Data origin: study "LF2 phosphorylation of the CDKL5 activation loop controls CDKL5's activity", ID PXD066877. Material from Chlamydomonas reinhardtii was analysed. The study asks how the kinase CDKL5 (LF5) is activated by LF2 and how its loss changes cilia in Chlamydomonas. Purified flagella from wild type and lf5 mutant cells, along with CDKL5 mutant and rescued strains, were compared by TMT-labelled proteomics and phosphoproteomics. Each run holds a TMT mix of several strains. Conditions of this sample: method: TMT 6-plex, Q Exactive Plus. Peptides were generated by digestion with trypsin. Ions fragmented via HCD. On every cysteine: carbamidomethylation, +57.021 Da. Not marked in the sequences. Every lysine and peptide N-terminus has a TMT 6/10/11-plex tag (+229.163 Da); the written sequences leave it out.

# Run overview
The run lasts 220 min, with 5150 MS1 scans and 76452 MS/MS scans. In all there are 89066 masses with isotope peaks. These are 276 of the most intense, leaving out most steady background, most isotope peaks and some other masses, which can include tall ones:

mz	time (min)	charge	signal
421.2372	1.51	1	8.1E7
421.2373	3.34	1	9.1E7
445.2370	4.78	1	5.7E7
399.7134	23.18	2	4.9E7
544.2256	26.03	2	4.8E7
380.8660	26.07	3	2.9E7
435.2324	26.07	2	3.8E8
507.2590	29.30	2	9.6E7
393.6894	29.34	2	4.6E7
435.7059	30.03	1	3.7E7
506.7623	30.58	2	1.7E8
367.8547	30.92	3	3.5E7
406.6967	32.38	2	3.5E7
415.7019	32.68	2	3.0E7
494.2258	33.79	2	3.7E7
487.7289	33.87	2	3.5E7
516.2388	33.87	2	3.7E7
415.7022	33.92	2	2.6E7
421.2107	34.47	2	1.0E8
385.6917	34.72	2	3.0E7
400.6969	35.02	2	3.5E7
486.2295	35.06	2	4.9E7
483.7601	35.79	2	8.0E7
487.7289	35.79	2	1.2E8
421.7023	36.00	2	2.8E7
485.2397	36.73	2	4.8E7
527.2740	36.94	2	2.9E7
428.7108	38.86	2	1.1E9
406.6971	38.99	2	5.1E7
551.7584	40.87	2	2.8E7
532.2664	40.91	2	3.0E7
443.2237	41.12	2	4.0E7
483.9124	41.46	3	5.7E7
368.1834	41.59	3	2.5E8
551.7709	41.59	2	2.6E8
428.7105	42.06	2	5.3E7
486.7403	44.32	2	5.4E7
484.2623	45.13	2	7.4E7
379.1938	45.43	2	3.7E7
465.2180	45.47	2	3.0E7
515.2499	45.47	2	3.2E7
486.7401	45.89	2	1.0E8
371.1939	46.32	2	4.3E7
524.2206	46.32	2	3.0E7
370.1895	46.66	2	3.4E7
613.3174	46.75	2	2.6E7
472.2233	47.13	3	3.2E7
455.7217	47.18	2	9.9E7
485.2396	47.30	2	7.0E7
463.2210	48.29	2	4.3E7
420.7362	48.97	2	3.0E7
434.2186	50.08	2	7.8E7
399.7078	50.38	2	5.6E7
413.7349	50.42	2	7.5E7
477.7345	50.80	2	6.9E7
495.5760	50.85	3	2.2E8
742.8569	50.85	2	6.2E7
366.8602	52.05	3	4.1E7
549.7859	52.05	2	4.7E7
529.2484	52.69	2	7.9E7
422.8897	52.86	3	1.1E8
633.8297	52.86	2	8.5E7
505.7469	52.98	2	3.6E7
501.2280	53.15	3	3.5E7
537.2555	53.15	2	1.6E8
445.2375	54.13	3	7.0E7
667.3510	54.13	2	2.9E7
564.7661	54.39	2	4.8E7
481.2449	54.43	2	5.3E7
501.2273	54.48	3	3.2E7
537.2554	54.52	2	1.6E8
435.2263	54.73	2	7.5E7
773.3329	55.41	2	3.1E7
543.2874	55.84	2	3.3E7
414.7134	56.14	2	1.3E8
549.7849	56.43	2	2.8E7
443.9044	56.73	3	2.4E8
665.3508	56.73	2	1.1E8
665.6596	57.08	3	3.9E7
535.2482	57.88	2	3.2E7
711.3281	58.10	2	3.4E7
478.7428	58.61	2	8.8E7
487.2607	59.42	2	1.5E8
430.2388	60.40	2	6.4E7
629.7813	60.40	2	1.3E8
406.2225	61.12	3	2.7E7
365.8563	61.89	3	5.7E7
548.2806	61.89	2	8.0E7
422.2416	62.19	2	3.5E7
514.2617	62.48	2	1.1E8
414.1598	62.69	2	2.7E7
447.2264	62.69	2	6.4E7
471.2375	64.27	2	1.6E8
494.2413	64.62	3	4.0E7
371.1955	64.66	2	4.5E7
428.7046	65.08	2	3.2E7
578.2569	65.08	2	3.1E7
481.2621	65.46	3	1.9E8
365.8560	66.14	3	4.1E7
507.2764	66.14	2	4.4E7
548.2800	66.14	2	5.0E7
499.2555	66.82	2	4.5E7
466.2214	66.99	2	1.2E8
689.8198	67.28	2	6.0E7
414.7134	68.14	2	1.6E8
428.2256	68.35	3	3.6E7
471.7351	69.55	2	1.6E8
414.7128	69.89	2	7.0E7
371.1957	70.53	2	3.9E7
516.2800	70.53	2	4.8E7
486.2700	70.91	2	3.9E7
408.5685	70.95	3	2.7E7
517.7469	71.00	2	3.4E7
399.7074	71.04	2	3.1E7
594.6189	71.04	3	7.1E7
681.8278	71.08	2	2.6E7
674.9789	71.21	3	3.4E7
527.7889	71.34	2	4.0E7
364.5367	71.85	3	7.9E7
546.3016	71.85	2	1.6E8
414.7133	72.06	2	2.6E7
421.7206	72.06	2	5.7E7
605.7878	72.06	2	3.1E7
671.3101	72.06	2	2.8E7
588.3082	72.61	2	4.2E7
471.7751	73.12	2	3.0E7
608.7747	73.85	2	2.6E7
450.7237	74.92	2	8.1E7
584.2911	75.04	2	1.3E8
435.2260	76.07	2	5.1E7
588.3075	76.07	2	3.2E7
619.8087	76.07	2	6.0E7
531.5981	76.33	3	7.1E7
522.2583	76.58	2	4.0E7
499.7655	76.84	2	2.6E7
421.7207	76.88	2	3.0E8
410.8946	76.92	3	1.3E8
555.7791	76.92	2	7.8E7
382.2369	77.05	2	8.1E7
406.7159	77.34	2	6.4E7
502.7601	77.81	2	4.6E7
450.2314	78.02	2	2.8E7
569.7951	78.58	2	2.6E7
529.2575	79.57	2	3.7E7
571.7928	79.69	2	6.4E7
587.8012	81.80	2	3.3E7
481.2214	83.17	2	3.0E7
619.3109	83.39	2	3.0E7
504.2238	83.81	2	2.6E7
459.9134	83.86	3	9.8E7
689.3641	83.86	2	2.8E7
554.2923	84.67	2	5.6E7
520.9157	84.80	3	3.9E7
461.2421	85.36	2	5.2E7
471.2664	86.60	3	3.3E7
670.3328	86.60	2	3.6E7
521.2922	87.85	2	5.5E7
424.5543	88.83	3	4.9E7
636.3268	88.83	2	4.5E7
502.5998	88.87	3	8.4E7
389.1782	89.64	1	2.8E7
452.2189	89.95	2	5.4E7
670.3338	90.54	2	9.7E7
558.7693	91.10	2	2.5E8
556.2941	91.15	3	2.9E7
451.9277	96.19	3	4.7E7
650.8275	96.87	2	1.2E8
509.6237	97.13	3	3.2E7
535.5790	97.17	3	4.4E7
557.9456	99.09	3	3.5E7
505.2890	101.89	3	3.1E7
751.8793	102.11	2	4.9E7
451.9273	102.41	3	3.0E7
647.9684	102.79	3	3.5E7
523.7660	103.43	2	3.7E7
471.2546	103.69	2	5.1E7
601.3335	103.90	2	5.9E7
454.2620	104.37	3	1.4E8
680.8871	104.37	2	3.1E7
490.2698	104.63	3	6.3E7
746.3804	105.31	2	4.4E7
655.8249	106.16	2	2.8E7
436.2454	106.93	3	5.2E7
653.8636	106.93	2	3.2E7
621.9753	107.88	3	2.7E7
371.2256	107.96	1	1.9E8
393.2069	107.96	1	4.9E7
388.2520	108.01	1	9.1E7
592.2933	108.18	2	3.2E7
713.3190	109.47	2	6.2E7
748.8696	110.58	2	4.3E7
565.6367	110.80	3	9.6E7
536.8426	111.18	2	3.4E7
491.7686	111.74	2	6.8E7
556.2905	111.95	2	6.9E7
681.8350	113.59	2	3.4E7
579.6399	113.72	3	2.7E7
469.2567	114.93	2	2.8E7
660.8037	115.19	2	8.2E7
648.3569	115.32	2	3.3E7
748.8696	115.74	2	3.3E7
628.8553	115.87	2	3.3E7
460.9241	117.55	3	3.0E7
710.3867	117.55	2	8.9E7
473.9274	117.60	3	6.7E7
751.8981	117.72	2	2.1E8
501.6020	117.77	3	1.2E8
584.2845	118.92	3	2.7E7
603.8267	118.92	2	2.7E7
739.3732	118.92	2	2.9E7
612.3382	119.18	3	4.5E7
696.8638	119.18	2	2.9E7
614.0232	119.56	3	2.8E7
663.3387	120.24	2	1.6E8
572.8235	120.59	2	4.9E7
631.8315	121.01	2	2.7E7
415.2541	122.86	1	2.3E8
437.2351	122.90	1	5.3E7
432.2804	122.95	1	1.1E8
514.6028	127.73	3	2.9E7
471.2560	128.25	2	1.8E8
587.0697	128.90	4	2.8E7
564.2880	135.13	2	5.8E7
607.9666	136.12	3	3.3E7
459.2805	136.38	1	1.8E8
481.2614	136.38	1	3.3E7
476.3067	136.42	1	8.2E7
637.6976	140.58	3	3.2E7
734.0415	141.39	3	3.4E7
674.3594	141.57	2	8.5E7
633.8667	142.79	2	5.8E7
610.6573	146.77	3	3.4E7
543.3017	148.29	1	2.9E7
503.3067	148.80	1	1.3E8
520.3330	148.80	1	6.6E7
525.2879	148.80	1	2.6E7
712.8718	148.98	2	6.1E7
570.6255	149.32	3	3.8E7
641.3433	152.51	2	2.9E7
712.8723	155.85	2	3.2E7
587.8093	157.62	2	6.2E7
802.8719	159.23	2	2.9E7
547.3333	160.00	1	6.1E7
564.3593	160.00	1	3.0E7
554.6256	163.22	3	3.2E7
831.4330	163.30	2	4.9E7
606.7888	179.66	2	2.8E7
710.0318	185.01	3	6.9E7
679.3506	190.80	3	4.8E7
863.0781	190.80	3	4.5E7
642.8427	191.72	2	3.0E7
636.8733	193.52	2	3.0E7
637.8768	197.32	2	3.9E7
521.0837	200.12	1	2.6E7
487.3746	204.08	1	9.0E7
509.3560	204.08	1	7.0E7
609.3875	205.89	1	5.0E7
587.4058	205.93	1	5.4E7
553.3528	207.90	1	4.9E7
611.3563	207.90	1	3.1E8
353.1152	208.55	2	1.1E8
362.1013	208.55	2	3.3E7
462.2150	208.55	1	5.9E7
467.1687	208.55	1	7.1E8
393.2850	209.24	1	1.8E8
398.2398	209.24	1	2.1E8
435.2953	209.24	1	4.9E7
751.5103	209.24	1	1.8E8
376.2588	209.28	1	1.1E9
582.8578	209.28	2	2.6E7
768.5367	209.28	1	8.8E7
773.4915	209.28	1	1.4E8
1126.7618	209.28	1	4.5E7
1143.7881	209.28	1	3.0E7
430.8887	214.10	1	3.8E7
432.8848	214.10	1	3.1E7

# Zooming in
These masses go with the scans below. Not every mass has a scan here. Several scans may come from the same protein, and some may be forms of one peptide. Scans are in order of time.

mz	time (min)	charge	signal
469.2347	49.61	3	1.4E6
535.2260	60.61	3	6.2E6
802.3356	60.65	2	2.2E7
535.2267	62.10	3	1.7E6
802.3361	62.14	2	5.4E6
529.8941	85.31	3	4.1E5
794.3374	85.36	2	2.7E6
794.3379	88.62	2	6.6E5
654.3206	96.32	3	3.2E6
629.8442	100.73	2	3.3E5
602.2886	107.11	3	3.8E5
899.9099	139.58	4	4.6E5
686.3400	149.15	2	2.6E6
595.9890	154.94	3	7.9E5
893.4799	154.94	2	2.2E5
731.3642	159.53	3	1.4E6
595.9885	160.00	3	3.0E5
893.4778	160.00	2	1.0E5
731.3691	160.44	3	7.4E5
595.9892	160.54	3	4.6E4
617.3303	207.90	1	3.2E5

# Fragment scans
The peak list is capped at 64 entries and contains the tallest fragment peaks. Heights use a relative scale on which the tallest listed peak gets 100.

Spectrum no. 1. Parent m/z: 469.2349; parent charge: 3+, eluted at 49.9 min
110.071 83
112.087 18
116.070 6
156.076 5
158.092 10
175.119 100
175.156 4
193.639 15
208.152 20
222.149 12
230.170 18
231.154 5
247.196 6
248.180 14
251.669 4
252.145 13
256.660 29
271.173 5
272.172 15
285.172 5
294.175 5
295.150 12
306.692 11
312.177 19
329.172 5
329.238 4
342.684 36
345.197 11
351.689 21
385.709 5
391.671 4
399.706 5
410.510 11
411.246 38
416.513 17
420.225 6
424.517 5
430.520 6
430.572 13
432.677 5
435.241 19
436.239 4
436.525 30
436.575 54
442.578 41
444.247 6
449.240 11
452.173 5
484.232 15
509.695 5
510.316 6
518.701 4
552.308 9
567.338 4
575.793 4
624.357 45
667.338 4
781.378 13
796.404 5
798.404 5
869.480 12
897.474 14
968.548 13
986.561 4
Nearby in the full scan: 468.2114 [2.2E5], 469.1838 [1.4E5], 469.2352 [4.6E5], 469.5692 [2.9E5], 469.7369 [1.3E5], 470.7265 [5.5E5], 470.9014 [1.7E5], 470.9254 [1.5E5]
Annotated peaks:
175.119,y1
110.071,Imm-H
436.575,precursor-H3PO4+++
624.357,y6
411.246,y3
342.684,b5-H3PO4++
256.660,b3-H3PO4++
312.177,y2
230.170,whole tag
112.087,Imm-R-NH3
193.639,b1++
897.474,b8-H3PO4
222.149,b2++
295.150,y2-NH3
449.240,b8-H3PO4++
158.092,y1-NH3
510.316,y4
399.706,b7-H3PO4++
285.172,b4-H3PO4++
796.404,y8
798.404,b7-H3PO4
391.671,b5++
567.338,y5
Likeliest peptide: RGS[+79.9663]GDGGVVHR
Confidence in the match: near certain, 99%
Lower-ranked matches: nothing close
From: a variant or close relative of PAS domain-containing protein (CHLRE_08g362050v5, A0A2K3DGK9)

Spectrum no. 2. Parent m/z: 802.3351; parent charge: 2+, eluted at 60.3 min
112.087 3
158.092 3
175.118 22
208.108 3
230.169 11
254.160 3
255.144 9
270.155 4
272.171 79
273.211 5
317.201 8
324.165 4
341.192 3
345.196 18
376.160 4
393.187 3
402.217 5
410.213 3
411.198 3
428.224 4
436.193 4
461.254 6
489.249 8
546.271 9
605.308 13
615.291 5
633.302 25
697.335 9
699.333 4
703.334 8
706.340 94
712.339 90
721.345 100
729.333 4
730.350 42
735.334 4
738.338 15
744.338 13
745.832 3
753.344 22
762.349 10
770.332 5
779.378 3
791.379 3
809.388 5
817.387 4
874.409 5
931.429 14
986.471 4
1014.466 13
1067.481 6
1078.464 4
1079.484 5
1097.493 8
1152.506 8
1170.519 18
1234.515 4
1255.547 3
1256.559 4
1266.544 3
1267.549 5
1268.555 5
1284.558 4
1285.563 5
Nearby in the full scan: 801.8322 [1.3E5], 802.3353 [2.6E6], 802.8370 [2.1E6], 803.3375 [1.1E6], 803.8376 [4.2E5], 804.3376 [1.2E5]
Annotated peaks:
712.339,b6-H2O
272.171,y2
730.350,b6
633.302,b5
753.344,precursor-H3PO4++
175.118,y1
345.196,b1
931.429,b9
605.308,a5
1014.466,b10-CH4SO
230.169,whole tag
255.144,y2-NH3
546.271,b4
317.201,a1
489.249,b3
461.254,a3
770.332,precursor-CH4SO++
615.291,b5-H2O
402.217,b2
874.409,b8
817.387,b7
1234.515,b12-H3PO4
428.224,y4-H3PO4
1078.464,b10
112.087,Imm-R-NH3
341.192,y3-H3PO4
254.160,y2-H2O
158.092,y1-NH3
Likeliest peptide: DGSGSPSGGM[+15.9949]SS[+79.9663]PR
Confidence in the match: near certain, 98%
Lower-ranked matches: nothing close
From: PAS domain-containing protein (CHLRE_08g362050v5, A0A2K3DGK9)

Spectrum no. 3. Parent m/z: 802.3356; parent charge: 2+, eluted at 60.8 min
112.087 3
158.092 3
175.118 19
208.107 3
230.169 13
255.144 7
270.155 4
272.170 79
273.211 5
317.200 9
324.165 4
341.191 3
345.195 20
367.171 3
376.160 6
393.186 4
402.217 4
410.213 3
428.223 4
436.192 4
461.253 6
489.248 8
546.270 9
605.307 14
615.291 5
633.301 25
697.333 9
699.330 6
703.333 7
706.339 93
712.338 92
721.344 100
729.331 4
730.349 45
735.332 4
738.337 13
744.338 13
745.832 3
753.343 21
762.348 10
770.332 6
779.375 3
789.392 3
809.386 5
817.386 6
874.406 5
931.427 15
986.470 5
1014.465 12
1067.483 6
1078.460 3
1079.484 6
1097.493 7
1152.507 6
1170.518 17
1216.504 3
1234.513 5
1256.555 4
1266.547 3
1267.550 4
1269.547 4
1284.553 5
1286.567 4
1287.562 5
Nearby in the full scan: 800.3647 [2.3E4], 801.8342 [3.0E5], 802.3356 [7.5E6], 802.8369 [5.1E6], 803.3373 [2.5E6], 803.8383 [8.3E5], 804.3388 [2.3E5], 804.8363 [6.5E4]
The same precursor as scan 2. Recurring here: scan 2's b5, b6, b7, b8, b9, b10, y1 and y2.
Annotated peaks:
712.338,b6-H2O
272.170,y2
730.349,b6
633.301,b5
753.343,precursor-H3PO4++
345.195,b1
175.118,y1
931.427,b9
605.307,a5
230.169,whole tag
1014.465,b10-CH4SO
317.200,a1
546.270,b4
489.248,b3
255.144,y2-NH3
461.253,a3
770.332,precursor-CH4SO++
817.386,b7
874.406,b8
615.291,b5-H2O
1234.513,b12-H3PO4
402.217,b2
428.223,y4-H3PO4
341.191,y3-H3PO4
1078.460,b10
789.392,a7
112.087,Imm-R-NH3
158.092,y1-NH3
Likeliest peptide: DGSGSPSGGM[+15.9949]SS[+79.9663]PR
Confidence in the match: very likely, 95%
Lower-ranked matches: nothing close
From: PAS domain-containing protein (CHLRE_08g362050v5, A0A2K3DGK9)

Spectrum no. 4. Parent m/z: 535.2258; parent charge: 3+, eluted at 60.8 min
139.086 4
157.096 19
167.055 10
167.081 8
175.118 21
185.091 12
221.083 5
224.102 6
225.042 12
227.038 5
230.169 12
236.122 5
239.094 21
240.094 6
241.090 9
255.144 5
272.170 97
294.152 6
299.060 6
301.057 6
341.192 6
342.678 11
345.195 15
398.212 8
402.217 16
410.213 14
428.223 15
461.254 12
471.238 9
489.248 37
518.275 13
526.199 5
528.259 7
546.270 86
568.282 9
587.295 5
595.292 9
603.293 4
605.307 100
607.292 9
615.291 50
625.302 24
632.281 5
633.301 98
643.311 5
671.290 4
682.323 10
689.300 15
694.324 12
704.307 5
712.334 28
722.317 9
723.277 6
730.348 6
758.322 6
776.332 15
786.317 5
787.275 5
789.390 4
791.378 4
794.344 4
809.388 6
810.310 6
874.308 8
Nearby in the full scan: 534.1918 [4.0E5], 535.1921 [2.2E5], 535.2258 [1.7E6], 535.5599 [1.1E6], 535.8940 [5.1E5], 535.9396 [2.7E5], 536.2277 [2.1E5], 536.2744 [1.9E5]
The same neutral mass as scan 2, in a different charge state. The peaks in common include that scan's b1, b2, b3, b4, b5, b6, y1 and y2.
Annotated peaks:
605.307,a5
633.301,b5
272.170,y2
546.270,b4
615.291,b5-H2O
489.248,b3
175.118,y1
157.096,internal-SP-CO
402.217,b2
689.300,y7-H3PO4
428.223,y4-H3PO4
776.332,y8-H3PO4
345.195,b1
518.275,a4
230.169,whole tag
461.254,a3
185.091,internal-SP
471.238,b3-H2O
167.081,internal-SP-H2O
874.308,y8
528.259,b4-H2O
810.310,y8-CH4SO
723.277,y7-CH4SO
730.348,b6
341.192,y3-H3PO4
632.281,y6-H3PO4
526.199,y4
787.275,y7
255.144,y2-NH3
Likeliest peptide: DGSGSPSGGM[+15.9949]SS[+79.9663]PR
Confidence in the match: very likely, 95%
Lower-ranked matches: nothing close
From: PAS domain-containing protein (CHLRE_08g362050v5, A0A2K3DGK9)

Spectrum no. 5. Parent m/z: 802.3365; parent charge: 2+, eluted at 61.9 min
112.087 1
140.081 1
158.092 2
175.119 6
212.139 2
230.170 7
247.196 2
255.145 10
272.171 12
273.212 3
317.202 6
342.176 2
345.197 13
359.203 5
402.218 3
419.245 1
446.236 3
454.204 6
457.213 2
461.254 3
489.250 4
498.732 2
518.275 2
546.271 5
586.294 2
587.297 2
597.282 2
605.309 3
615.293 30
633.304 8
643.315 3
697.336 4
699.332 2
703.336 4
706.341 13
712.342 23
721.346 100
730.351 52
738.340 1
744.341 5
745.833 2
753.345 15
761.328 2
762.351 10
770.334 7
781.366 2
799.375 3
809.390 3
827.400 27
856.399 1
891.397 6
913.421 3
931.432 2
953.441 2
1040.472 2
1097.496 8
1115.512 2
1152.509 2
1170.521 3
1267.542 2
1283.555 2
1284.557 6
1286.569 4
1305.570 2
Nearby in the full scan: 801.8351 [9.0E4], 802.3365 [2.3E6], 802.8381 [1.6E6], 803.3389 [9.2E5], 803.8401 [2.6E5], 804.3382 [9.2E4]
Same precursor as scan 3. A modification may sit on another residue here, which would move the fragments between the two sites. The peaks in common include that scan's b1, b2, b3, b4, y1 and y2.
Annotated peaks:
730.351,y8-CH4SO
615.293,b5-H3PO4
827.400,y9-CH4SO
712.342,b6-H3PO4
753.345,precursor-H3PO4++
345.197,b1
272.171,y2
255.145,y2-NH3
770.334,precursor-CH4SO++
230.170,whole tag
891.397,y9
317.202,a1
175.119,y1
546.271,b4
359.203,y3
489.250,b3
446.236,y4
461.254,a3
643.315,y7-CH4SO
799.375,b7-H3PO4
402.218,b2
913.421,b9-H3PO4
342.176,y3-NH3
158.092,y1-NH3
586.294,y6-CH4SO
518.275,a4
112.087,Imm-R-NH3
856.399,b8-H3PO4
Likeliest peptide: DGSGS[+79.9663]PSGGM[+15.9949]SSPR
Confidence in the match: very likely, 90%
Lower-ranked matches: DGSGSPS[+79.9663]GGM[+15.9949]SSPR [long shot, 10%]
The peaks do not settle the modification site.
From: PAS domain-containing protein (CHLRE_08g362050v5, A0A2K3DGK9)

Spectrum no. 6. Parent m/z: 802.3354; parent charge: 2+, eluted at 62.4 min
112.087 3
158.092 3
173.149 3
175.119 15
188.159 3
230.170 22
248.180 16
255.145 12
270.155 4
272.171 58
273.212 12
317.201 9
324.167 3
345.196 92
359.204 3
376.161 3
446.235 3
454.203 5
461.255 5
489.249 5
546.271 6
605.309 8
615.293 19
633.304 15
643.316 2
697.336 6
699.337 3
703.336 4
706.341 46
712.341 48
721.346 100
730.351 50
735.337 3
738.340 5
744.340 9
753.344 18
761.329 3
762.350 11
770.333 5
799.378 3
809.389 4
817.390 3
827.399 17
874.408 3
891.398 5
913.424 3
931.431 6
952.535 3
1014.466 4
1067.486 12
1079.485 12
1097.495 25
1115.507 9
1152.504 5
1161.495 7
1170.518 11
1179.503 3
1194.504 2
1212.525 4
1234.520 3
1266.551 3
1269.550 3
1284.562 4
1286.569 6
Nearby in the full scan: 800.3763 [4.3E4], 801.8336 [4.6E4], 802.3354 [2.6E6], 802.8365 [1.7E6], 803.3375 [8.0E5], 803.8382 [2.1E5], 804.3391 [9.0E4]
Annotated peaks:
345.196,b1
272.171,y2
730.351,b6
712.341,b6-H2O
230.170,whole tag
615.293,b5-H2O
753.344,precursor-H3PO4++
175.119,y1
633.304,b5
255.145,y2-NH3
317.201,a1
605.309,a5
1161.495,y13-H3PO4
546.271,b4
931.431,b9
489.249,b3
770.333,precursor-CH4SO++
461.255,a3
1014.466,b10-CH4SO
913.424,b9-H2O
817.390,b7
158.092,y1-NH3
1234.520,b12-H3PO4
874.408,b8
799.378,b7-H2O
112.087,Imm-R-NH3
Likeliest peptide: DGSGSPSGGM[+15.9949]SS[+79.9663]PR
Confidence in the match: toss-up, 45%
Lower-ranked matches: DGSGSPSGGM[+15.9949]S[+79.9663]SPR [toss-up, 45%]; DGSGS[+79.9663]PSGGM[+15.9949]SSPR [long shot, 5%]
The peaks do not settle the modification site.
From: PAS domain-containing protein (CHLRE_08g362050v5, A0A2K3DGK9)

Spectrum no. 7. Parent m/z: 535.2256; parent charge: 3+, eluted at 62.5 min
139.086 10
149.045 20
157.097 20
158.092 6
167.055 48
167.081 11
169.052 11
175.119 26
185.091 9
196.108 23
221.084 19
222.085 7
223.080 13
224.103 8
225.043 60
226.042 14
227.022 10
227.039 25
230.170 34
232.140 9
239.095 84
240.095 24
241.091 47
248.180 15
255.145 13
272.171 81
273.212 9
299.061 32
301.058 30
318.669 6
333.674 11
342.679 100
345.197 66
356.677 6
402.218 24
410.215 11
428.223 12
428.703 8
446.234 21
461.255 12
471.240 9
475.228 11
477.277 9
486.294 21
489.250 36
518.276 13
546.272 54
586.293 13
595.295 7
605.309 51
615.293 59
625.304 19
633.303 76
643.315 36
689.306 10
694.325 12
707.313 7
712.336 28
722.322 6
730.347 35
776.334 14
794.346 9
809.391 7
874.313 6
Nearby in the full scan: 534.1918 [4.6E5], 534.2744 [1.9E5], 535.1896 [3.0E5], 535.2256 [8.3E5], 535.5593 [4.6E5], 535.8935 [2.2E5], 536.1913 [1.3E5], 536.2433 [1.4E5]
Same precursor as scan 4, but 2 min later. A modification may sit on another residue here, which would move the fragments between the two sites. Recurring here: that scan's b1, b2, b3, b4, b5, y1, y2 and y8.
Annotated peaks:
272.171,y2
633.303,b5
345.197,b1
615.293,b5-H2O
546.272,b4
605.309,a5
489.250,b3
643.315,y7-CH4SO
230.170,whole tag
175.119,y1
402.218,b2
446.234,y4
776.334,y8-H3PO4
518.276,a4
586.293,y6-CH4SO
255.145,y2-NH3
428.223,y4-H2O
461.255,a3
689.306,y7-H2O
471.240,b3-H2O
707.313,y7
158.092,y1-NH3
874.313,y8
Likeliest peptide: DGSGSPS[+79.9663]GGM[+15.9949]SSPR
Confidence in the match: likely, 75%
Lower-ranked matches: DGSGSPSGGM[+15.9949]SS[+79.9663]PR [long shot, 10%]; DGSGS[+79.9663]PSGGM[+15.9949]SSPR [long shot, 10%]
The peaks do not settle the modification site.
From: PAS domain-containing protein (CHLRE_08g362050v5, A0A2K3DGK9)

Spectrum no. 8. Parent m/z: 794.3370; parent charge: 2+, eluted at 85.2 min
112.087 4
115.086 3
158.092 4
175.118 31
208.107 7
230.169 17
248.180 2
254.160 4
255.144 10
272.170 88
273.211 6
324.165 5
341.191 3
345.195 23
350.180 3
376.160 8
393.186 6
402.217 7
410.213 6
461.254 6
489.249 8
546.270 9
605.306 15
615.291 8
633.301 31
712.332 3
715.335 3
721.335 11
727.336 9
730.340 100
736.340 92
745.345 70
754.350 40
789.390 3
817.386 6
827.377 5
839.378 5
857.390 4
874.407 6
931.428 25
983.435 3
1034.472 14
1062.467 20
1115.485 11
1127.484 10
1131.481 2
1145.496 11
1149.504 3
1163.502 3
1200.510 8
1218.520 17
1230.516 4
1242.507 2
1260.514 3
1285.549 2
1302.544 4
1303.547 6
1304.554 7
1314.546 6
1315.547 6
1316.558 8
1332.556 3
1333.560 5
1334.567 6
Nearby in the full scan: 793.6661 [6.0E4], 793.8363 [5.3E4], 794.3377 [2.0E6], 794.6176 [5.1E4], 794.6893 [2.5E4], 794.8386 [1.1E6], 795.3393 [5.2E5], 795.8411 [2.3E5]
Relative to scan 4, this peptide measures about 16.00 Da lighter. Recurring here: that scan's b1, b2, b3, b4, b5, y1 and y2.
Annotated peaks:
272.170,y2
745.345,precursor-H3PO4++
633.301,b5
175.118,y1
931.428,b9
345.195,b1
1062.467,b10
1218.520,b12-H3PO4
230.169,whole tag
605.306,a5
1034.472,a10
1145.496,y13-H3PO4
255.144,y2-NH3
546.270,b4
489.249,b3
615.291,b5-H2O
402.217,b2
874.407,b8
817.386,b7
461.254,a3
857.390,y9-H3PO4
112.087,Imm-R-NH3
254.160,y2-H2O
158.092,y1-NH3
1149.504,b11
341.191,y3-H3PO4
789.390,a7
1131.481,b11-H2O
Likeliest peptide: DGSGSPSGGMSS[+79.9663]PR
Confidence in the match: near certain, 99%
Lower-ranked matches: nothing close
From: PAS domain-containing protein (CHLRE_08g362050v5, A0A2K3DGK9)

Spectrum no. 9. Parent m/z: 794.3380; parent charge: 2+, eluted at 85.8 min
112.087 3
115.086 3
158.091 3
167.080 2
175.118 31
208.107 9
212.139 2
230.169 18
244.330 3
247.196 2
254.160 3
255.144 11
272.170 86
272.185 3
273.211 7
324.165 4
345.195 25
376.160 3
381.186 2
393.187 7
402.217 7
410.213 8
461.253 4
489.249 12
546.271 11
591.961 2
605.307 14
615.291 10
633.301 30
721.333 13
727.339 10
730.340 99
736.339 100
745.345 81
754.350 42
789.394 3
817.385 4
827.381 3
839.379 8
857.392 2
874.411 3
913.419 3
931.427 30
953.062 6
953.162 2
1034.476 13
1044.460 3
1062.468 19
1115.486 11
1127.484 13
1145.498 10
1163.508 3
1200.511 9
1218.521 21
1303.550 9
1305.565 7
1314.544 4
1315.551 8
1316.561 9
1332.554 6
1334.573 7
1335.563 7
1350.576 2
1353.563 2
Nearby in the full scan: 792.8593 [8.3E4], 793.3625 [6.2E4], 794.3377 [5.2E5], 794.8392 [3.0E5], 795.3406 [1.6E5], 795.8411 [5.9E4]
Same precursor as scan 8. Recurring here: scan 8's b4, b5, b7, b8, b9, b10, y1 and y2.
Annotated peaks:
272.170,y2
745.345,precursor-H3PO4++
175.118,y1
633.301,b5
931.427,b9
345.195,b1
1218.521,b12-H3PO4
1062.468,b10
230.169,whole tag
605.307,a5
1034.476,a10
489.249,b3
255.144,y2-NH3
546.271,b4
615.291,b5-H2O
1145.498,y13-H3PO4
402.217,b2
461.253,a3
817.385,b7
254.160,y2-H2O
874.411,b8
158.091,y1-NH3
112.087,Imm-R-NH3
913.419,b9-H2O
1044.460,b10-H2O
789.394,a7
857.392,y9-H3PO4
Likeliest peptide: DGSGSPSGGMSS[+79.9663]PR
Confidence in the match: near certain, 98%
Lower-ranked matches: nothing close
From: PAS domain-containing protein (CHLRE_08g362050v5, A0A2K3DGK9)

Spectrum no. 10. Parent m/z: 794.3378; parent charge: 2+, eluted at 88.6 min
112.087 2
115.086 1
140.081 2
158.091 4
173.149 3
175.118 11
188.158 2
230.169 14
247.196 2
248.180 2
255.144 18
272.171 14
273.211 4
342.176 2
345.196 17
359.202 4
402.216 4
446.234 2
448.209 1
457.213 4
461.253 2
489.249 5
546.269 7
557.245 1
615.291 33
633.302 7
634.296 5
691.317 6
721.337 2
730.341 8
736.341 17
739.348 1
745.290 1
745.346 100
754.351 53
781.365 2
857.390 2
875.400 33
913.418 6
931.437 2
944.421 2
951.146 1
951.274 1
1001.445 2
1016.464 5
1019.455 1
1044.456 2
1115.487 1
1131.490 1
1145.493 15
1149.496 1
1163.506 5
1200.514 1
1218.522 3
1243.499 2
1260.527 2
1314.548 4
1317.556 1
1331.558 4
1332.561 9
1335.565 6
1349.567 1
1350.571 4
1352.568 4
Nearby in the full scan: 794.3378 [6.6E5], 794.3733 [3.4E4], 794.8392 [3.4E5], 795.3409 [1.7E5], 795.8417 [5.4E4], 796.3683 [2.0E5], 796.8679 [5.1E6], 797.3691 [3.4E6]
The same precursor as scan 9, but 3 min later. A modification may sit on another residue here, which would move the fragments between the two sites. The peaks in common include scan 9's b1, b2, b3, b4, y1 and y2.
Annotated peaks:
745.346,precursor-H3PO4++
615.291,b5-H3PO4
875.400,y9
255.144,y2-NH3
345.196,b1
1145.493,y13-H3PO4
272.171,y2
230.169,whole tag
175.118,y1
546.269,b4
913.418,b9-H3PO4
691.317,y7
634.296,y6
489.249,b3
158.091,y1-NH3
359.202,y3
402.216,b2
1218.522,b12-H3PO4
342.176,y3-NH3
461.253,a3
944.421,y10-H3PO4
112.087,Imm-R-NH3
1044.456,b10-H3PO4
446.234,y4
1001.445,y11-H3PO4
857.390,y9-H2O
1131.490,b11-H3PO4
Likeliest peptide: DGSGS[+79.9663]PSGGMSSPR
Confidence in the match: very likely, 85%
Lower-ranked matches: DGSGSPS[+79.9663]GGMSSPR [long shot, 10%]
The peaks do not settle the modification site.
From: PAS domain-containing protein (CHLRE_08g362050v5, A0A2K3DGK9)

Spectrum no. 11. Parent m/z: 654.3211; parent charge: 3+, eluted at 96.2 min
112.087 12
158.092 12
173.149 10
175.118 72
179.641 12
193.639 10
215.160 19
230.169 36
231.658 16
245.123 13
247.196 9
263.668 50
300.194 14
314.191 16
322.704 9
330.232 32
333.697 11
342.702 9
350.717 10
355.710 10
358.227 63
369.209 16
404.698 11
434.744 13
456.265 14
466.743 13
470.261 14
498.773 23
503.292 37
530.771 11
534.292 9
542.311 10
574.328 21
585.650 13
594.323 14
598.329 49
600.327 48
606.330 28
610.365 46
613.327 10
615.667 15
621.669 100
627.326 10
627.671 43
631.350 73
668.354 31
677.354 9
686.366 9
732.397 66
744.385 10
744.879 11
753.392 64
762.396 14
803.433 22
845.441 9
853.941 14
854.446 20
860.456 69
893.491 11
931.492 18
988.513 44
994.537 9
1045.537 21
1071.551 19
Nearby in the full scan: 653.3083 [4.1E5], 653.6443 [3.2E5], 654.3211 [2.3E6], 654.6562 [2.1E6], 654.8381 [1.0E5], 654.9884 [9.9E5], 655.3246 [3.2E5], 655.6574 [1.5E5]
Annotated peaks:
631.350,y7
175.118,y1
860.456,y10
732.397,y8
263.668,b3-H3PO4++
988.513,y12
503.292,y5
230.169,whole tag
803.433,y9
574.328,y6
1071.551,y13-CH4SO
931.492,y11
314.191,b4-H3PO4++
245.123,y2-NH3
466.743,b7-H3PO4++
158.092,y1-NH3
112.087,Imm-R-NH3
744.879,b15-H3PO4++
530.771,b9-H3PO4++
404.698,b5-H2O++
193.639,b1++
Likeliest peptide: RAS[+79.9663]TTM[+15.9949]GAGATGAGALSR
Confidence in the match: very likely, 95%
Lower-ranked matches: nothing close
From: PAS domain-containing protein (CHLRE_08g362050v5, A0A2K3DGK9)

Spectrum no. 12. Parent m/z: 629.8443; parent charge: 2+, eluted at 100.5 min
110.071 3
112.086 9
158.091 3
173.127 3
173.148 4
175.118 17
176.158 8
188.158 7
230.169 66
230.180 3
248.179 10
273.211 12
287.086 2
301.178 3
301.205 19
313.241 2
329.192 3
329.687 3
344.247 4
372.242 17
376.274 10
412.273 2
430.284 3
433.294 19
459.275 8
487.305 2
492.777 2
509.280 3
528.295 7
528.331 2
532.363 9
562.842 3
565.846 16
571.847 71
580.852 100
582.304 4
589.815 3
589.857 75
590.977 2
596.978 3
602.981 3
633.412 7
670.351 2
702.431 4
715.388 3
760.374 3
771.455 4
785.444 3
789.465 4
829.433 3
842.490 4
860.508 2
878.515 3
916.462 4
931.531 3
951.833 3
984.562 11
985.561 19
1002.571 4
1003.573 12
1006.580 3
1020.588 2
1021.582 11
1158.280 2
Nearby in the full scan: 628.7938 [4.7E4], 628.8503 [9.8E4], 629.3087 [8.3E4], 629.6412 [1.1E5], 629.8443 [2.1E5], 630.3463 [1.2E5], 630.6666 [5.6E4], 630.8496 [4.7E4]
Annotated peaks:
580.852,precursor-H3PO4++
230.169,whole tag
301.205,b1
433.294,y2
372.242,b2
273.211,a1
376.274,y1
532.363,y3
459.275,b3
528.295,b4-H3PO4
633.412,y4
344.247,a2
789.465,y6-H3PO4
702.431,y5-H3PO4
860.508,y7-H3PO4
Likeliest peptide: AASS[+79.9663]TVGK
Confidence in the match: very likely, 95%
Lower-ranked matches: nothing close
From: PAS domain-containing protein (CHLRE_08g362050v5, A0A2K3DGK9)

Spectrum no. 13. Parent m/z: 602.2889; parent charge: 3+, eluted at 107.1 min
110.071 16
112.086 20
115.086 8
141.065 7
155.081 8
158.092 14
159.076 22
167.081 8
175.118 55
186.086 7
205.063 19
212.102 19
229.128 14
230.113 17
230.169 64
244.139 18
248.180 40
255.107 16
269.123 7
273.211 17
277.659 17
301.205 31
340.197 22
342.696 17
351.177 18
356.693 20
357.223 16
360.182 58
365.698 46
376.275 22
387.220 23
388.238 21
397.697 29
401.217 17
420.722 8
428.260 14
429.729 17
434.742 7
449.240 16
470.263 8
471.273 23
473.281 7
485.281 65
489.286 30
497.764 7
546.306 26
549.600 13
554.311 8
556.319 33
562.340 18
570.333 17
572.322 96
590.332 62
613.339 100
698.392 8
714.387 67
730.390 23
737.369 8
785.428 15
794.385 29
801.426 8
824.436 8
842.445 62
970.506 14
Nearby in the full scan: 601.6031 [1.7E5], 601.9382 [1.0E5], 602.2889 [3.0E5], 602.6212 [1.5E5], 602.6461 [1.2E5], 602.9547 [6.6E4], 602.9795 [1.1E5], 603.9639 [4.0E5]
Annotated peaks:
613.339,y7-H3PO4
572.322,b4-H2O
714.387,y8-H3PO4
485.281,y5-H3PO4
230.169,whole tag
842.445,y10-H3PO4
590.332,b4
175.118,y1
556.319,y6-H3PO4
301.205,b1
489.286,b3
794.385,b6
730.390,b6-CH4SO
471.273,b3-H2O
159.076,internal-TG
388.238,b2
112.086,Imm-R-NH3
212.102,internal-GAT-H2O
205.063,internal-M[+15.9949]G
244.139,y2-H3PO4
562.340,a4
273.211,a1
230.113,internal-GAT
255.107,y4-NH3++
357.223,y3-H3PO4
785.428,y9-H3PO4
970.506,y12-H3PO4
158.092,y1-NH3
428.260,y4-H3PO4
737.369,b5
801.426,b7-CH4SO
186.086,internal-GAG
141.065,internal-TG-H2O
Likeliest peptide: ASTTM[+15.9949]GAGATGAGALS[+79.9663]R
Confidence in the match: near certain, 99%
Lower-ranked matches: nothing close
From: PAS domain-containing protein (CHLRE_08g362050v5, A0A2K3DGK9)

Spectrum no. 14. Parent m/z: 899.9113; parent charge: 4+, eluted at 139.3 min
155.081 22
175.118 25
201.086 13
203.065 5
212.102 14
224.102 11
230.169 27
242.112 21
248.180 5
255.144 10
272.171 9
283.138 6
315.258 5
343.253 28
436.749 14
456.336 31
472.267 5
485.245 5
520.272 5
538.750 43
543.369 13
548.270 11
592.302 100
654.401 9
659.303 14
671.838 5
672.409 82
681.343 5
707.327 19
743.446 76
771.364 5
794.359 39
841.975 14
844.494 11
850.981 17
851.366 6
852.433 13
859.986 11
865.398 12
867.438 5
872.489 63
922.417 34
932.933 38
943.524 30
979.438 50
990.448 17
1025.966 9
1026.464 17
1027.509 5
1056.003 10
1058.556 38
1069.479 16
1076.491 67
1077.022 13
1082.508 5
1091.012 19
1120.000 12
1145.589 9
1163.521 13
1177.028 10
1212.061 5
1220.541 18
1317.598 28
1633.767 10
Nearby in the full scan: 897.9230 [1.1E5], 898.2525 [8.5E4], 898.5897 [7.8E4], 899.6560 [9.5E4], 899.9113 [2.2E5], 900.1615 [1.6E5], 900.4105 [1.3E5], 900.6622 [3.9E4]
Annotated peaks:
592.302,y6
672.409,b4
743.446,b5
1076.491,y12
872.489,b6
979.438,y11
538.750,y12++
794.359,y8
932.933,y21-H3PO4++
1058.556,b8
922.417,y10
456.336,b2
943.524,b7
343.253,b1
1317.598,y15
230.169,whole tag
175.118,y1
155.081,internal-PG
242.112,internal-PGS
707.327,y7
1091.012,b20-H3PO4++
1220.541,y14
990.448,y22-H3PO4++
1026.464,y23-H3PO4++ isotope
1069.479,y24-H3PO4++
212.102,internal-PGG
659.303,y15++
1163.521,y13
201.086,internal-EA
543.369,b3
1120.000,y25-H3PO4++
865.398,y9
224.102,internal-PGS-H2O
844.494,a6
1177.028,y26-H3PO4++
1633.767,b14
1025.966,y23-H3PO4++
1145.589,b9
654.401,b4-H2O
283.138,internal-GAPG
315.258,a1
203.065,internal-DS
Likeliest peptide: LISEAEADSNTSADGS[+79.9663]RHGAPGSPGGASDGGTTTR selected as M+1
Confidence in the match: near certain, 98%
Lower-ranked matches: nothing close
From: PAS domain-containing protein (CHLRE_08g362050v5, A0A2K3DGK9)

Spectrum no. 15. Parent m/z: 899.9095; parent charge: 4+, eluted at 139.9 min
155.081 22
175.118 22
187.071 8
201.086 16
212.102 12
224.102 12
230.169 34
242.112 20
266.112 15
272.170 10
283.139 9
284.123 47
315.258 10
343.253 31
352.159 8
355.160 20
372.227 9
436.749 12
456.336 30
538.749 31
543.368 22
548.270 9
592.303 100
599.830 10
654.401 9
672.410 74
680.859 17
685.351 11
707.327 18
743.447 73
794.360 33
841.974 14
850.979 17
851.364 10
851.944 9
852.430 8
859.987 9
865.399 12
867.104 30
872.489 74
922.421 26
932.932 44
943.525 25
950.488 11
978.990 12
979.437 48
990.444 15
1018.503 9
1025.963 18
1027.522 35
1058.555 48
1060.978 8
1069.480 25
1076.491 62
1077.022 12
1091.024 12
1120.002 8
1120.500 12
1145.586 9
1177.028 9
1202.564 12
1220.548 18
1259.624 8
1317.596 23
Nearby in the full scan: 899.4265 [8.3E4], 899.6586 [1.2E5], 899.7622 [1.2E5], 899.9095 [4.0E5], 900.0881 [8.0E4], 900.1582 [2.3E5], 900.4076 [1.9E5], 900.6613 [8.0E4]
Annotated peaks:
592.303,y6
672.410,b4
872.489,b6
743.447,b5
1076.491,y12
1058.555,b8
979.437,y11
932.932,y21-H3PO4++
230.169,whole tag
794.360,y8
538.749,y12++
343.253,b1
456.336,b2
922.421,y10
1069.480,y24-H3PO4++
943.525,b7
1317.596,y15
155.081,internal-PG
543.368,b3
175.118,y1
242.112,internal-PGS
1220.548,y14
1025.963,y23-H3PO4++
707.327,y7
201.086,internal-EA
990.444,y22-H3PO4++
1091.024,b20-H3PO4++
1120.500,y25-H3PO4++ isotope
212.102,internal-PGG
224.102,internal-PGS-H2O
865.399,y9
315.258,a1
1177.028,y26-H3PO4++
1145.586,b9
654.401,b4-H2O
283.139,internal-GAPG
1259.624,b10
1120.002,y25-H3PO4++
187.071,internal-AD
Likeliest peptide: LISEAEADSNTSADGS[+79.9663]RHGAPGSPGGASDGGTTTR selected as M+1
Confidence in the match: very likely, 95%
Lower-ranked matches: nothing close
From: PAS domain-containing protein (CHLRE_08g362050v5, A0A2K3DGK9)

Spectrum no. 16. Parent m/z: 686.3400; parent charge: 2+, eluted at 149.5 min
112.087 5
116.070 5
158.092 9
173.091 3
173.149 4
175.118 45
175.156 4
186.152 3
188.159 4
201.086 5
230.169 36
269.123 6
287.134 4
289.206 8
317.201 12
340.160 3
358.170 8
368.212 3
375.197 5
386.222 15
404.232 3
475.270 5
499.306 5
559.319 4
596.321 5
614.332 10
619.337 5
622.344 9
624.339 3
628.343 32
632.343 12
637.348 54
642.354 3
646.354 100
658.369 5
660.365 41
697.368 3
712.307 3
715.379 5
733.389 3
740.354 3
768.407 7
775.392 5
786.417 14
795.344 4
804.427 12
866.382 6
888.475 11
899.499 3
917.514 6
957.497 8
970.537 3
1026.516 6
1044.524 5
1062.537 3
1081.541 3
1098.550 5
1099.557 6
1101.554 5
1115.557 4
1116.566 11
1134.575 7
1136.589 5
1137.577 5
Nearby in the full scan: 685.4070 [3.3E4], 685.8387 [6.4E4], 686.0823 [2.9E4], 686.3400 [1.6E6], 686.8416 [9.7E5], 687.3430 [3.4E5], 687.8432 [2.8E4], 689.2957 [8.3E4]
Annotated peaks:
637.348,precursor-H3PO4++
175.118,y1
660.365,y6
230.169,whole tag
386.222,b2-H3PO4
786.417,b6-H3PO4
317.201,b1
888.475,y8
614.332,b4-H3PO4
158.092,y1-NH3
358.170,y3-NH3
957.497,y9-H3PO4
289.206,a1
866.382,b6-H2O
375.197,y3
775.392,y7
715.379,b5-H3PO4
201.086,internal-AE
499.306,b3-H3PO4
112.087,Imm-R-NH3
287.134,y2-NH3
559.319,y5
795.344,b5-H2O
173.091,internal-TA
712.307,b4
970.537,b8-H3PO4
642.354,y6-H2O
899.499,b7-H3PO4
Likeliest peptide: SS[+79.9663]LDTAIAER
Confidence in the match: near certain, 99%
Lower-ranked matches: nothing close
From: PAS domain-containing protein (CHLRE_08g362050v5, A0A2K3DGK9)

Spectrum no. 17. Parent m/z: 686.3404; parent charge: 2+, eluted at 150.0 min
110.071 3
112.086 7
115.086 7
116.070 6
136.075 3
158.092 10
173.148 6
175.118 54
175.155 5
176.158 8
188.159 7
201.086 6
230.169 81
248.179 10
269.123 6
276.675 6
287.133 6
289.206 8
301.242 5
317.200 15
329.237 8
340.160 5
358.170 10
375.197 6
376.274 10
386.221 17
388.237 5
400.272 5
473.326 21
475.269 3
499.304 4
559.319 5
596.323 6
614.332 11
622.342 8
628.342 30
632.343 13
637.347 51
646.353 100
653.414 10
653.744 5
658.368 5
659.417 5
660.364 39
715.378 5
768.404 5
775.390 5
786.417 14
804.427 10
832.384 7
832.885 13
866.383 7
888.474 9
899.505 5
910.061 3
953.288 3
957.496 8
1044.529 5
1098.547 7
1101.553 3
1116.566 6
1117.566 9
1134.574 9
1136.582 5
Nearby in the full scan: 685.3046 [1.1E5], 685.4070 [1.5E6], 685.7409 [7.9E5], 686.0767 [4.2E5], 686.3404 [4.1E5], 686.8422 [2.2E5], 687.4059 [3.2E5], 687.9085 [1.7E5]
The same precursor as scan 16. Shared peaks include that scan's b1, y1, y3, y5, y6, y7 and y8.
Annotated peaks:
230.169,whole tag
175.118,y1
637.347,precursor-H3PO4++
660.364,y6
386.221,b2-H3PO4
317.200,b1
786.417,b6-H3PO4
614.332,b4-H3PO4
158.092,y1-NH3
358.170,y3-NH3
888.474,y8
957.496,y9-H3PO4
289.206,a1
112.086,Imm-R-NH3
866.383,b6-H2O
375.197,y3
287.133,y2-NH3
899.505,b7-H3PO4
559.319,y5
775.390,y7
715.378,b5-H3PO4
499.304,b3-H3PO4
Likeliest peptide: SS[+79.9663]LDTAIAER
Confidence in the match: near certain, 99%
Lower-ranked matches: nothing close
From: PAS domain-containing protein (CHLRE_08g362050v5, A0A2K3DGK9)

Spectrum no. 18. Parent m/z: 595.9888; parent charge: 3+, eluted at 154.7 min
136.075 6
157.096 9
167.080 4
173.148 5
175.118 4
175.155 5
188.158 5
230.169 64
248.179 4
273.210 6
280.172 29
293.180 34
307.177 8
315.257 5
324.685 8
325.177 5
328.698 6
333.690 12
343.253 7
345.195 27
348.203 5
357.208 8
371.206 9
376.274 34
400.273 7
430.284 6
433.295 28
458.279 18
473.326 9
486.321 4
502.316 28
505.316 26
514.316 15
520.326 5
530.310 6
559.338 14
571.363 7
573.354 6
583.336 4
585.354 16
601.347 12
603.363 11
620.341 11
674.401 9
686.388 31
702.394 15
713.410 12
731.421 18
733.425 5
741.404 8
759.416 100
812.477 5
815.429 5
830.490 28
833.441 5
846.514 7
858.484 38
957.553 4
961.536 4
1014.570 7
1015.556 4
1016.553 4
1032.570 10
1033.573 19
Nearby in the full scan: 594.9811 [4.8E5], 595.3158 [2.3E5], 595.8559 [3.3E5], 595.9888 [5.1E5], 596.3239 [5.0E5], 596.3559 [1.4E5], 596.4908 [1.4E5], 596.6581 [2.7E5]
Annotated peaks:
759.416,b6
230.169,whole tag
858.484,b7
376.274,y1
502.316,y3-H2O
830.490,y7-H3PO4
433.295,y2
731.421,y6-H3PO4
702.394,b5
514.316,b3
601.347,b4
603.363,y4-H3PO4
157.096,internal-GV
674.401,y5-H3PO4
741.404,b6-H2O
400.273,b2
343.253,b1
1014.570,b9
573.354,a4
520.326,y3
315.257,a1
957.553,b8
583.336,b4-H2O
486.321,a3
Likeliest peptide: LGNSTGVVGAT[+79.9663]SGK
Confidence in the match: toss-up, 60%
Lower-ranked matches: LGNSTGVVGATS[+79.9663]GK [toss-up, 40%]
The peaks do not settle the modification site.
From: PAS domain-containing protein (CHLRE_08g362050v5, A0A2K3DGK9)

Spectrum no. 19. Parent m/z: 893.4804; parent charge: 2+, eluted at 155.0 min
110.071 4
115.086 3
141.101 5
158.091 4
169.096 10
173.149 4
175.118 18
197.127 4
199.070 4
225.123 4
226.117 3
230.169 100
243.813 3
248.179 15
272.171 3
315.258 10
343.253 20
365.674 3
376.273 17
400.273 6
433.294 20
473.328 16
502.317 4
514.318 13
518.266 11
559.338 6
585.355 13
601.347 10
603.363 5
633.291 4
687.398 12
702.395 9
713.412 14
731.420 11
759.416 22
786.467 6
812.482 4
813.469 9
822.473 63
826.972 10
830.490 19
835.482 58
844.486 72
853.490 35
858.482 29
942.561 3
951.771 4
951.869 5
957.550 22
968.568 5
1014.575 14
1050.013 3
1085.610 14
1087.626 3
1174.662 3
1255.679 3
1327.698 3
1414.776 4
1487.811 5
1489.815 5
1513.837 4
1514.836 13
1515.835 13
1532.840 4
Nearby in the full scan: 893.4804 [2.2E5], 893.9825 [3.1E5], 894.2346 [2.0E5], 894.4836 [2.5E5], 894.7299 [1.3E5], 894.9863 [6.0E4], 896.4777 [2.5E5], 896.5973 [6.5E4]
Annotated peaks:
230.169,whole tag
844.486,precursor-H3PO4++
858.482,b7
957.550,b8
759.416,b6
433.294,y2
343.253,b1
830.490,y7-H3PO4
376.273,y1
1085.610,b10
1014.575,b9
514.318,b3
731.420,y6-H3PO4
315.258,a1
601.347,b4
702.395,b5
400.273,b2
603.363,y4-H3PO4
502.317,y3-H3PO4
1255.679,b12-H3PO4
1087.626,y10-H3PO4
1174.662,y11-H3PO4
Likeliest peptide: LGNSTGVVGATS[+79.9663]GK
Confidence in the match: very likely, 85%
Lower-ranked matches: LGNSTGVVGAT[+79.9663]SGK [long shot, 15%]
The peaks do not settle the modification site.
From: PAS domain-containing protein (CHLRE_08g362050v5, A0A2K3DGK9)

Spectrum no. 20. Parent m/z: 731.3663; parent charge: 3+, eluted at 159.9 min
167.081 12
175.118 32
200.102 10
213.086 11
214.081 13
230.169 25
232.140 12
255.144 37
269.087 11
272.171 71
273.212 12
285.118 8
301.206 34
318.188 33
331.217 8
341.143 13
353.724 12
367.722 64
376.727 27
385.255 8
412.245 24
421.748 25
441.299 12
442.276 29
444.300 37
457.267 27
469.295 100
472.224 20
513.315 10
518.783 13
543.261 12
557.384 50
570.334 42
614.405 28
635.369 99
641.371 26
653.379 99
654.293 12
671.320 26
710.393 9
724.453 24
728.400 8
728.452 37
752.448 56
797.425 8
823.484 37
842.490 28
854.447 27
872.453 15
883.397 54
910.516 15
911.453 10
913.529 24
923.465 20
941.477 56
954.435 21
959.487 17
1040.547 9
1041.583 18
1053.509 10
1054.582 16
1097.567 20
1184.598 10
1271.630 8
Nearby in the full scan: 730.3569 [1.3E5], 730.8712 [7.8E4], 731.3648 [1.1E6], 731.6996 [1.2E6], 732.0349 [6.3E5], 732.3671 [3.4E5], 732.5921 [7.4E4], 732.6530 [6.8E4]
Annotated peaks:
469.295,b3
653.379,b5
635.369,b5-H2O
272.171,y2
941.477,y11-H3PO4
752.448,b6
570.334,y6
255.144,y2-NH3
823.484,b7
301.206,b1
175.118,y1
442.276,y4
854.447,y10-H2O
641.371,y7
230.169,whole tag
724.453,a6
1097.567,y13-H3PO4
910.516,b8
872.453,y10
441.299,a3
273.212,a1
513.315,y5
1184.598,y14-H3PO4
200.102,internal-AGA
1040.547,y12-H3PO4
710.393,y8-H2O
1271.630,y15-H3PO4
728.400,y8
797.425,y9-H2O
385.255,y3
Likeliest peptide: APAPSVASSGVS[+79.9663]GSSAGAGLPR
Confidence in the match: toss-up, 40%
Lower-ranked matches: APAPSVASSGVSGS[+79.9663]SAGAGLPR [long shot, 35%]; APAPSVASSGVSGSS[+79.9663]AGAGLPR [long shot, 15%]; APAPSVASS[+79.9663]GVSGSSAGAGLPR [long shot, 10%]
The peaks do not settle the modification site.
From: PAS domain-containing protein (CHLRE_08g362050v5, A0A2K3DGK9)

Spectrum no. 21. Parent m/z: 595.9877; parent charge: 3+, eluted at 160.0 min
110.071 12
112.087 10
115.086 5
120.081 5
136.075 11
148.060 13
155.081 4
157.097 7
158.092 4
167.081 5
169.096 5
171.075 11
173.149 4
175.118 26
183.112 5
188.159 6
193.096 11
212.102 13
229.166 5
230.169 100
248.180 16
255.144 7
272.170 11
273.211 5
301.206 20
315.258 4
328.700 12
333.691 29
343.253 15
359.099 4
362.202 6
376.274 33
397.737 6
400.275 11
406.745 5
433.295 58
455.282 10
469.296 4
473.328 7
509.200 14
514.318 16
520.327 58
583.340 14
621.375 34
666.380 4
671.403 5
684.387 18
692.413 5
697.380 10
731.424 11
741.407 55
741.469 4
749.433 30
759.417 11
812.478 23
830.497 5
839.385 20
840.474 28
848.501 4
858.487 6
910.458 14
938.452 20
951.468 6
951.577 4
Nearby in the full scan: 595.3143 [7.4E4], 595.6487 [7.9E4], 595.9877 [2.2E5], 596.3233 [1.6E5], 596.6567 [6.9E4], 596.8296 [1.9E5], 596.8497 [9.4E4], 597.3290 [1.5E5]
The same neutral mass as scan 19, at another charge, but 5 min later. A modification may sit on another residue here, which would move the fragments between the two sites. Shared peaks include that scan's b1, b2, b3, y1 and y2.
Annotated peaks:
230.169,whole tag
433.295,y2
520.327,y3
741.407,b6-H3PO4
621.375,y4
376.274,y1
749.433,y6
840.474,b7-H3PO4
938.452,b7
839.385,b6
684.387,b5-H3PO4
514.318,b3
343.253,b1
910.458,a7
583.340,b4-H3PO4
731.424,y6-H2O
400.275,b2
157.097,internal-GV
692.413,y5
830.497,y7-H2O
315.258,a1
848.501,y7
Likeliest peptide: LGNS[+79.9663]TGVVGATSGK
Confidence in the match: very likely, 85%
Lower-ranked matches: LGNST[+79.9663]GVVGATSGK [long shot, 15%]
The peaks do not settle the modification site.
From: PAS domain-containing protein (CHLRE_08g362050v5, A0A2K3DGK9)

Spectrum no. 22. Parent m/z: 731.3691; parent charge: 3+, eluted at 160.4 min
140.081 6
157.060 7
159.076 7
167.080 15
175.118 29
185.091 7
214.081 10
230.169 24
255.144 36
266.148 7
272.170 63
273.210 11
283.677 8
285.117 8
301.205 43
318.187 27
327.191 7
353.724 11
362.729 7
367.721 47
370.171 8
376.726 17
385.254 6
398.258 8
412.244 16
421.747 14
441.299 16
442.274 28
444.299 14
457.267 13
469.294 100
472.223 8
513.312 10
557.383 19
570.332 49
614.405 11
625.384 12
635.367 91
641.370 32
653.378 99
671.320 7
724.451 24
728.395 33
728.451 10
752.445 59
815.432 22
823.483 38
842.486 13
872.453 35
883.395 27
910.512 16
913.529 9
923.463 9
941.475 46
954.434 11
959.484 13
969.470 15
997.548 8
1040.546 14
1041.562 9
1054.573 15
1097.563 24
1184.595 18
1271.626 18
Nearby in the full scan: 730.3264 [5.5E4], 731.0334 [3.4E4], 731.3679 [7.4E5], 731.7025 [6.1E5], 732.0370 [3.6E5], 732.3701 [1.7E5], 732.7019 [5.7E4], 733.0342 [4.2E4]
Annotated peaks:
469.294,b3
653.378,b5
635.367,b5-H2O
272.170,y2
752.445,b6
570.332,y6
941.475,y11-H3PO4
301.205,b1
823.483,b7
255.144,y2-NH3
872.453,y10
728.395,y8
641.370,y7
175.118,y1
442.274,y4
230.169,whole tag
724.451,a6
1097.563,y13-H3PO4
815.432,y9
1271.626,y15-H3PO4
1184.595,y14-H3PO4
441.299,a3
910.512,b8
1054.573,b10
167.080,internal-PS-H2O
1040.546,y12-H3PO4
625.384,a5
273.210,a1
513.312,y5
398.258,b2
997.548,b9
159.076,internal-AS
185.091,internal-PS
266.148,internal-PAP
385.254,y3
Likeliest peptide: APAPSVASSGVS[+79.9663]GSSAGAGLPR
Confidence in the match: near certain, 99%
Lower-ranked matches: nothing close
From: PAS domain-containing protein (CHLRE_08g362050v5, A0A2K3DGK9)

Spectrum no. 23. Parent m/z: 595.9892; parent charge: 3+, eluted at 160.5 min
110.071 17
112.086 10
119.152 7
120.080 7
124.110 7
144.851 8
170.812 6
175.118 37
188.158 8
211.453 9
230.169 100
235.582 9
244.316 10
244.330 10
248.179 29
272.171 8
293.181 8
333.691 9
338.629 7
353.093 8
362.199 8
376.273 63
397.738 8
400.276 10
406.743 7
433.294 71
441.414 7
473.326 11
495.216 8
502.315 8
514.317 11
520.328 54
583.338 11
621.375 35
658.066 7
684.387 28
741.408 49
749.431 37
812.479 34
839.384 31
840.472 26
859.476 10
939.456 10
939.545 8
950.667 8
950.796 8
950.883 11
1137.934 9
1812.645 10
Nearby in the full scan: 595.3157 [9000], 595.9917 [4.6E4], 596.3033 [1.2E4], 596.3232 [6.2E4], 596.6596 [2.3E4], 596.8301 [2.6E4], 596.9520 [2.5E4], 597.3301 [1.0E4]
Same neutral mass as scan 19, in a different charge state, but 6 min later. A modification may sit on another residue here, which would move the fragments between the two sites. Recurring here: that scan's b2, b3, y1 and y2.
Annotated peaks:
230.169,whole tag
433.294,y2
376.273,y1
520.328,y3
741.408,b6-H3PO4
749.431,y6
621.375,y4
839.384,b6
684.387,b5-H3PO4
840.472,b7-H3PO4
514.317,b3
583.338,b4-H3PO4
400.276,b2
502.315,y3-H2O
939.545,b8-H3PO4
Likeliest peptide: LGNS[+79.9663]TGVVGATSGK
Confidence in the match: very likely, 85%
Lower-ranked matches: LGNST[+79.9663]GVVGATSGK [long shot, 15%]
The peaks do not settle the modification site.
From: PAS domain-containing protein (CHLRE_08g362050v5, A0A2K3DGK9)

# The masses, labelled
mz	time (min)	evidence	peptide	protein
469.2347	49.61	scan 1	RGS[+79.9663]GDGGVVHR	a variant or close relative of PAS domain-containing protein (A0A2K3DGK9)
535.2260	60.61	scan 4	DGSGSPSGGM[+15.9949]SS[+79.9663]PR	PAS domain-containing protein (A0A2K3DGK9)
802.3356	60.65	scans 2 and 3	DGSGSPSGGM[+15.9949]SS[+79.9663]PR	PAS domain-containing protein (A0A2K3DGK9)
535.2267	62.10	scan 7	DGSGSPS[+79.9663]GGM[+15.9949]SSPR (site uncertain)	PAS domain-containing protein (A0A2K3DGK9)
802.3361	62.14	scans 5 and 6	DGSGS[+79.9663]PSGGM[+15.9949]SSPR (site uncertain)	PAS domain-containing protein (A0A2K3DGK9)
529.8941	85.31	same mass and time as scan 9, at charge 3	DGSGSPSGGMSS[+79.9663]PR	PAS domain-containing protein (A0A2K3DGK9)
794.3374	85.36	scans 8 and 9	DGSGSPSGGMSS[+79.9663]PR	PAS domain-containing protein (A0A2K3DGK9)
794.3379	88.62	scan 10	DGSGS[+79.9663]PSGGMSSPR (site uncertain)	PAS domain-containing protein (A0A2K3DGK9)
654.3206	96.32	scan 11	RAS[+79.9663]TTM[+15.9949]GAGATGAGALSR	PAS domain-containing protein (A0A2K3DGK9)
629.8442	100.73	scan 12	AASS[+79.9663]TVGK	PAS domain-containing protein (A0A2K3DGK9)
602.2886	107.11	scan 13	ASTTM[+15.9949]GAGATGAGALS[+79.9663]R	PAS domain-containing protein (A0A2K3DGK9)
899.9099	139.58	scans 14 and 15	LISEAEADSNTSADGS[+79.9663]RHGAPGSPGGASDGGTTTR selected as M+1	PAS domain-containing protein (A0A2K3DGK9)
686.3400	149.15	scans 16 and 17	SS[+79.9663]LDTAIAER	PAS domain-containing protein (A0A2K3DGK9)
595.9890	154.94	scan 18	LGNSTGVVGAT[+79.9663]SGK (site uncertain)	PAS domain-containing protein (A0A2K3DGK9)
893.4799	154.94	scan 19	LGNSTGVVGATS[+79.9663]GK (site uncertain)	PAS domain-containing protein (A0A2K3DGK9)
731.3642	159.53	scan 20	APAPSVASSGVS[+79.9663]GSSAGAGLPR (site uncertain)	PAS domain-containing protein (A0A2K3DGK9)
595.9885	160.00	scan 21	LGNS[+79.9663]TGVVGATSGK (site uncertain)	PAS domain-containing protein (A0A2K3DGK9)
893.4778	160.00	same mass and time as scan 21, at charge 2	LGNS[+79.9663]TGVVGATSGK (site uncertain)	PAS domain-containing protein (A0A2K3DGK9)
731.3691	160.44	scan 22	APAPSVASSGVS[+79.9663]GSSAGAGLPR	PAS domain-containing protein (A0A2K3DGK9)
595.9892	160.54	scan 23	LGNS[+79.9663]TGVVGATSGK (site uncertain)	PAS domain-containing protein (A0A2K3DGK9)
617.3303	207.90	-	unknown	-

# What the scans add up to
- Scans 1, 2, 3, 4, 5, 6, 7, 8, 9, 10, 11, 12, 13, 14, 15, 16, 17, 18, 19, 20, 21, 22 and 23: 9 peptides of PAS domain-containing protein (CHLRE_08g362050v5, A0A2K3DGK9) or of its close relatives.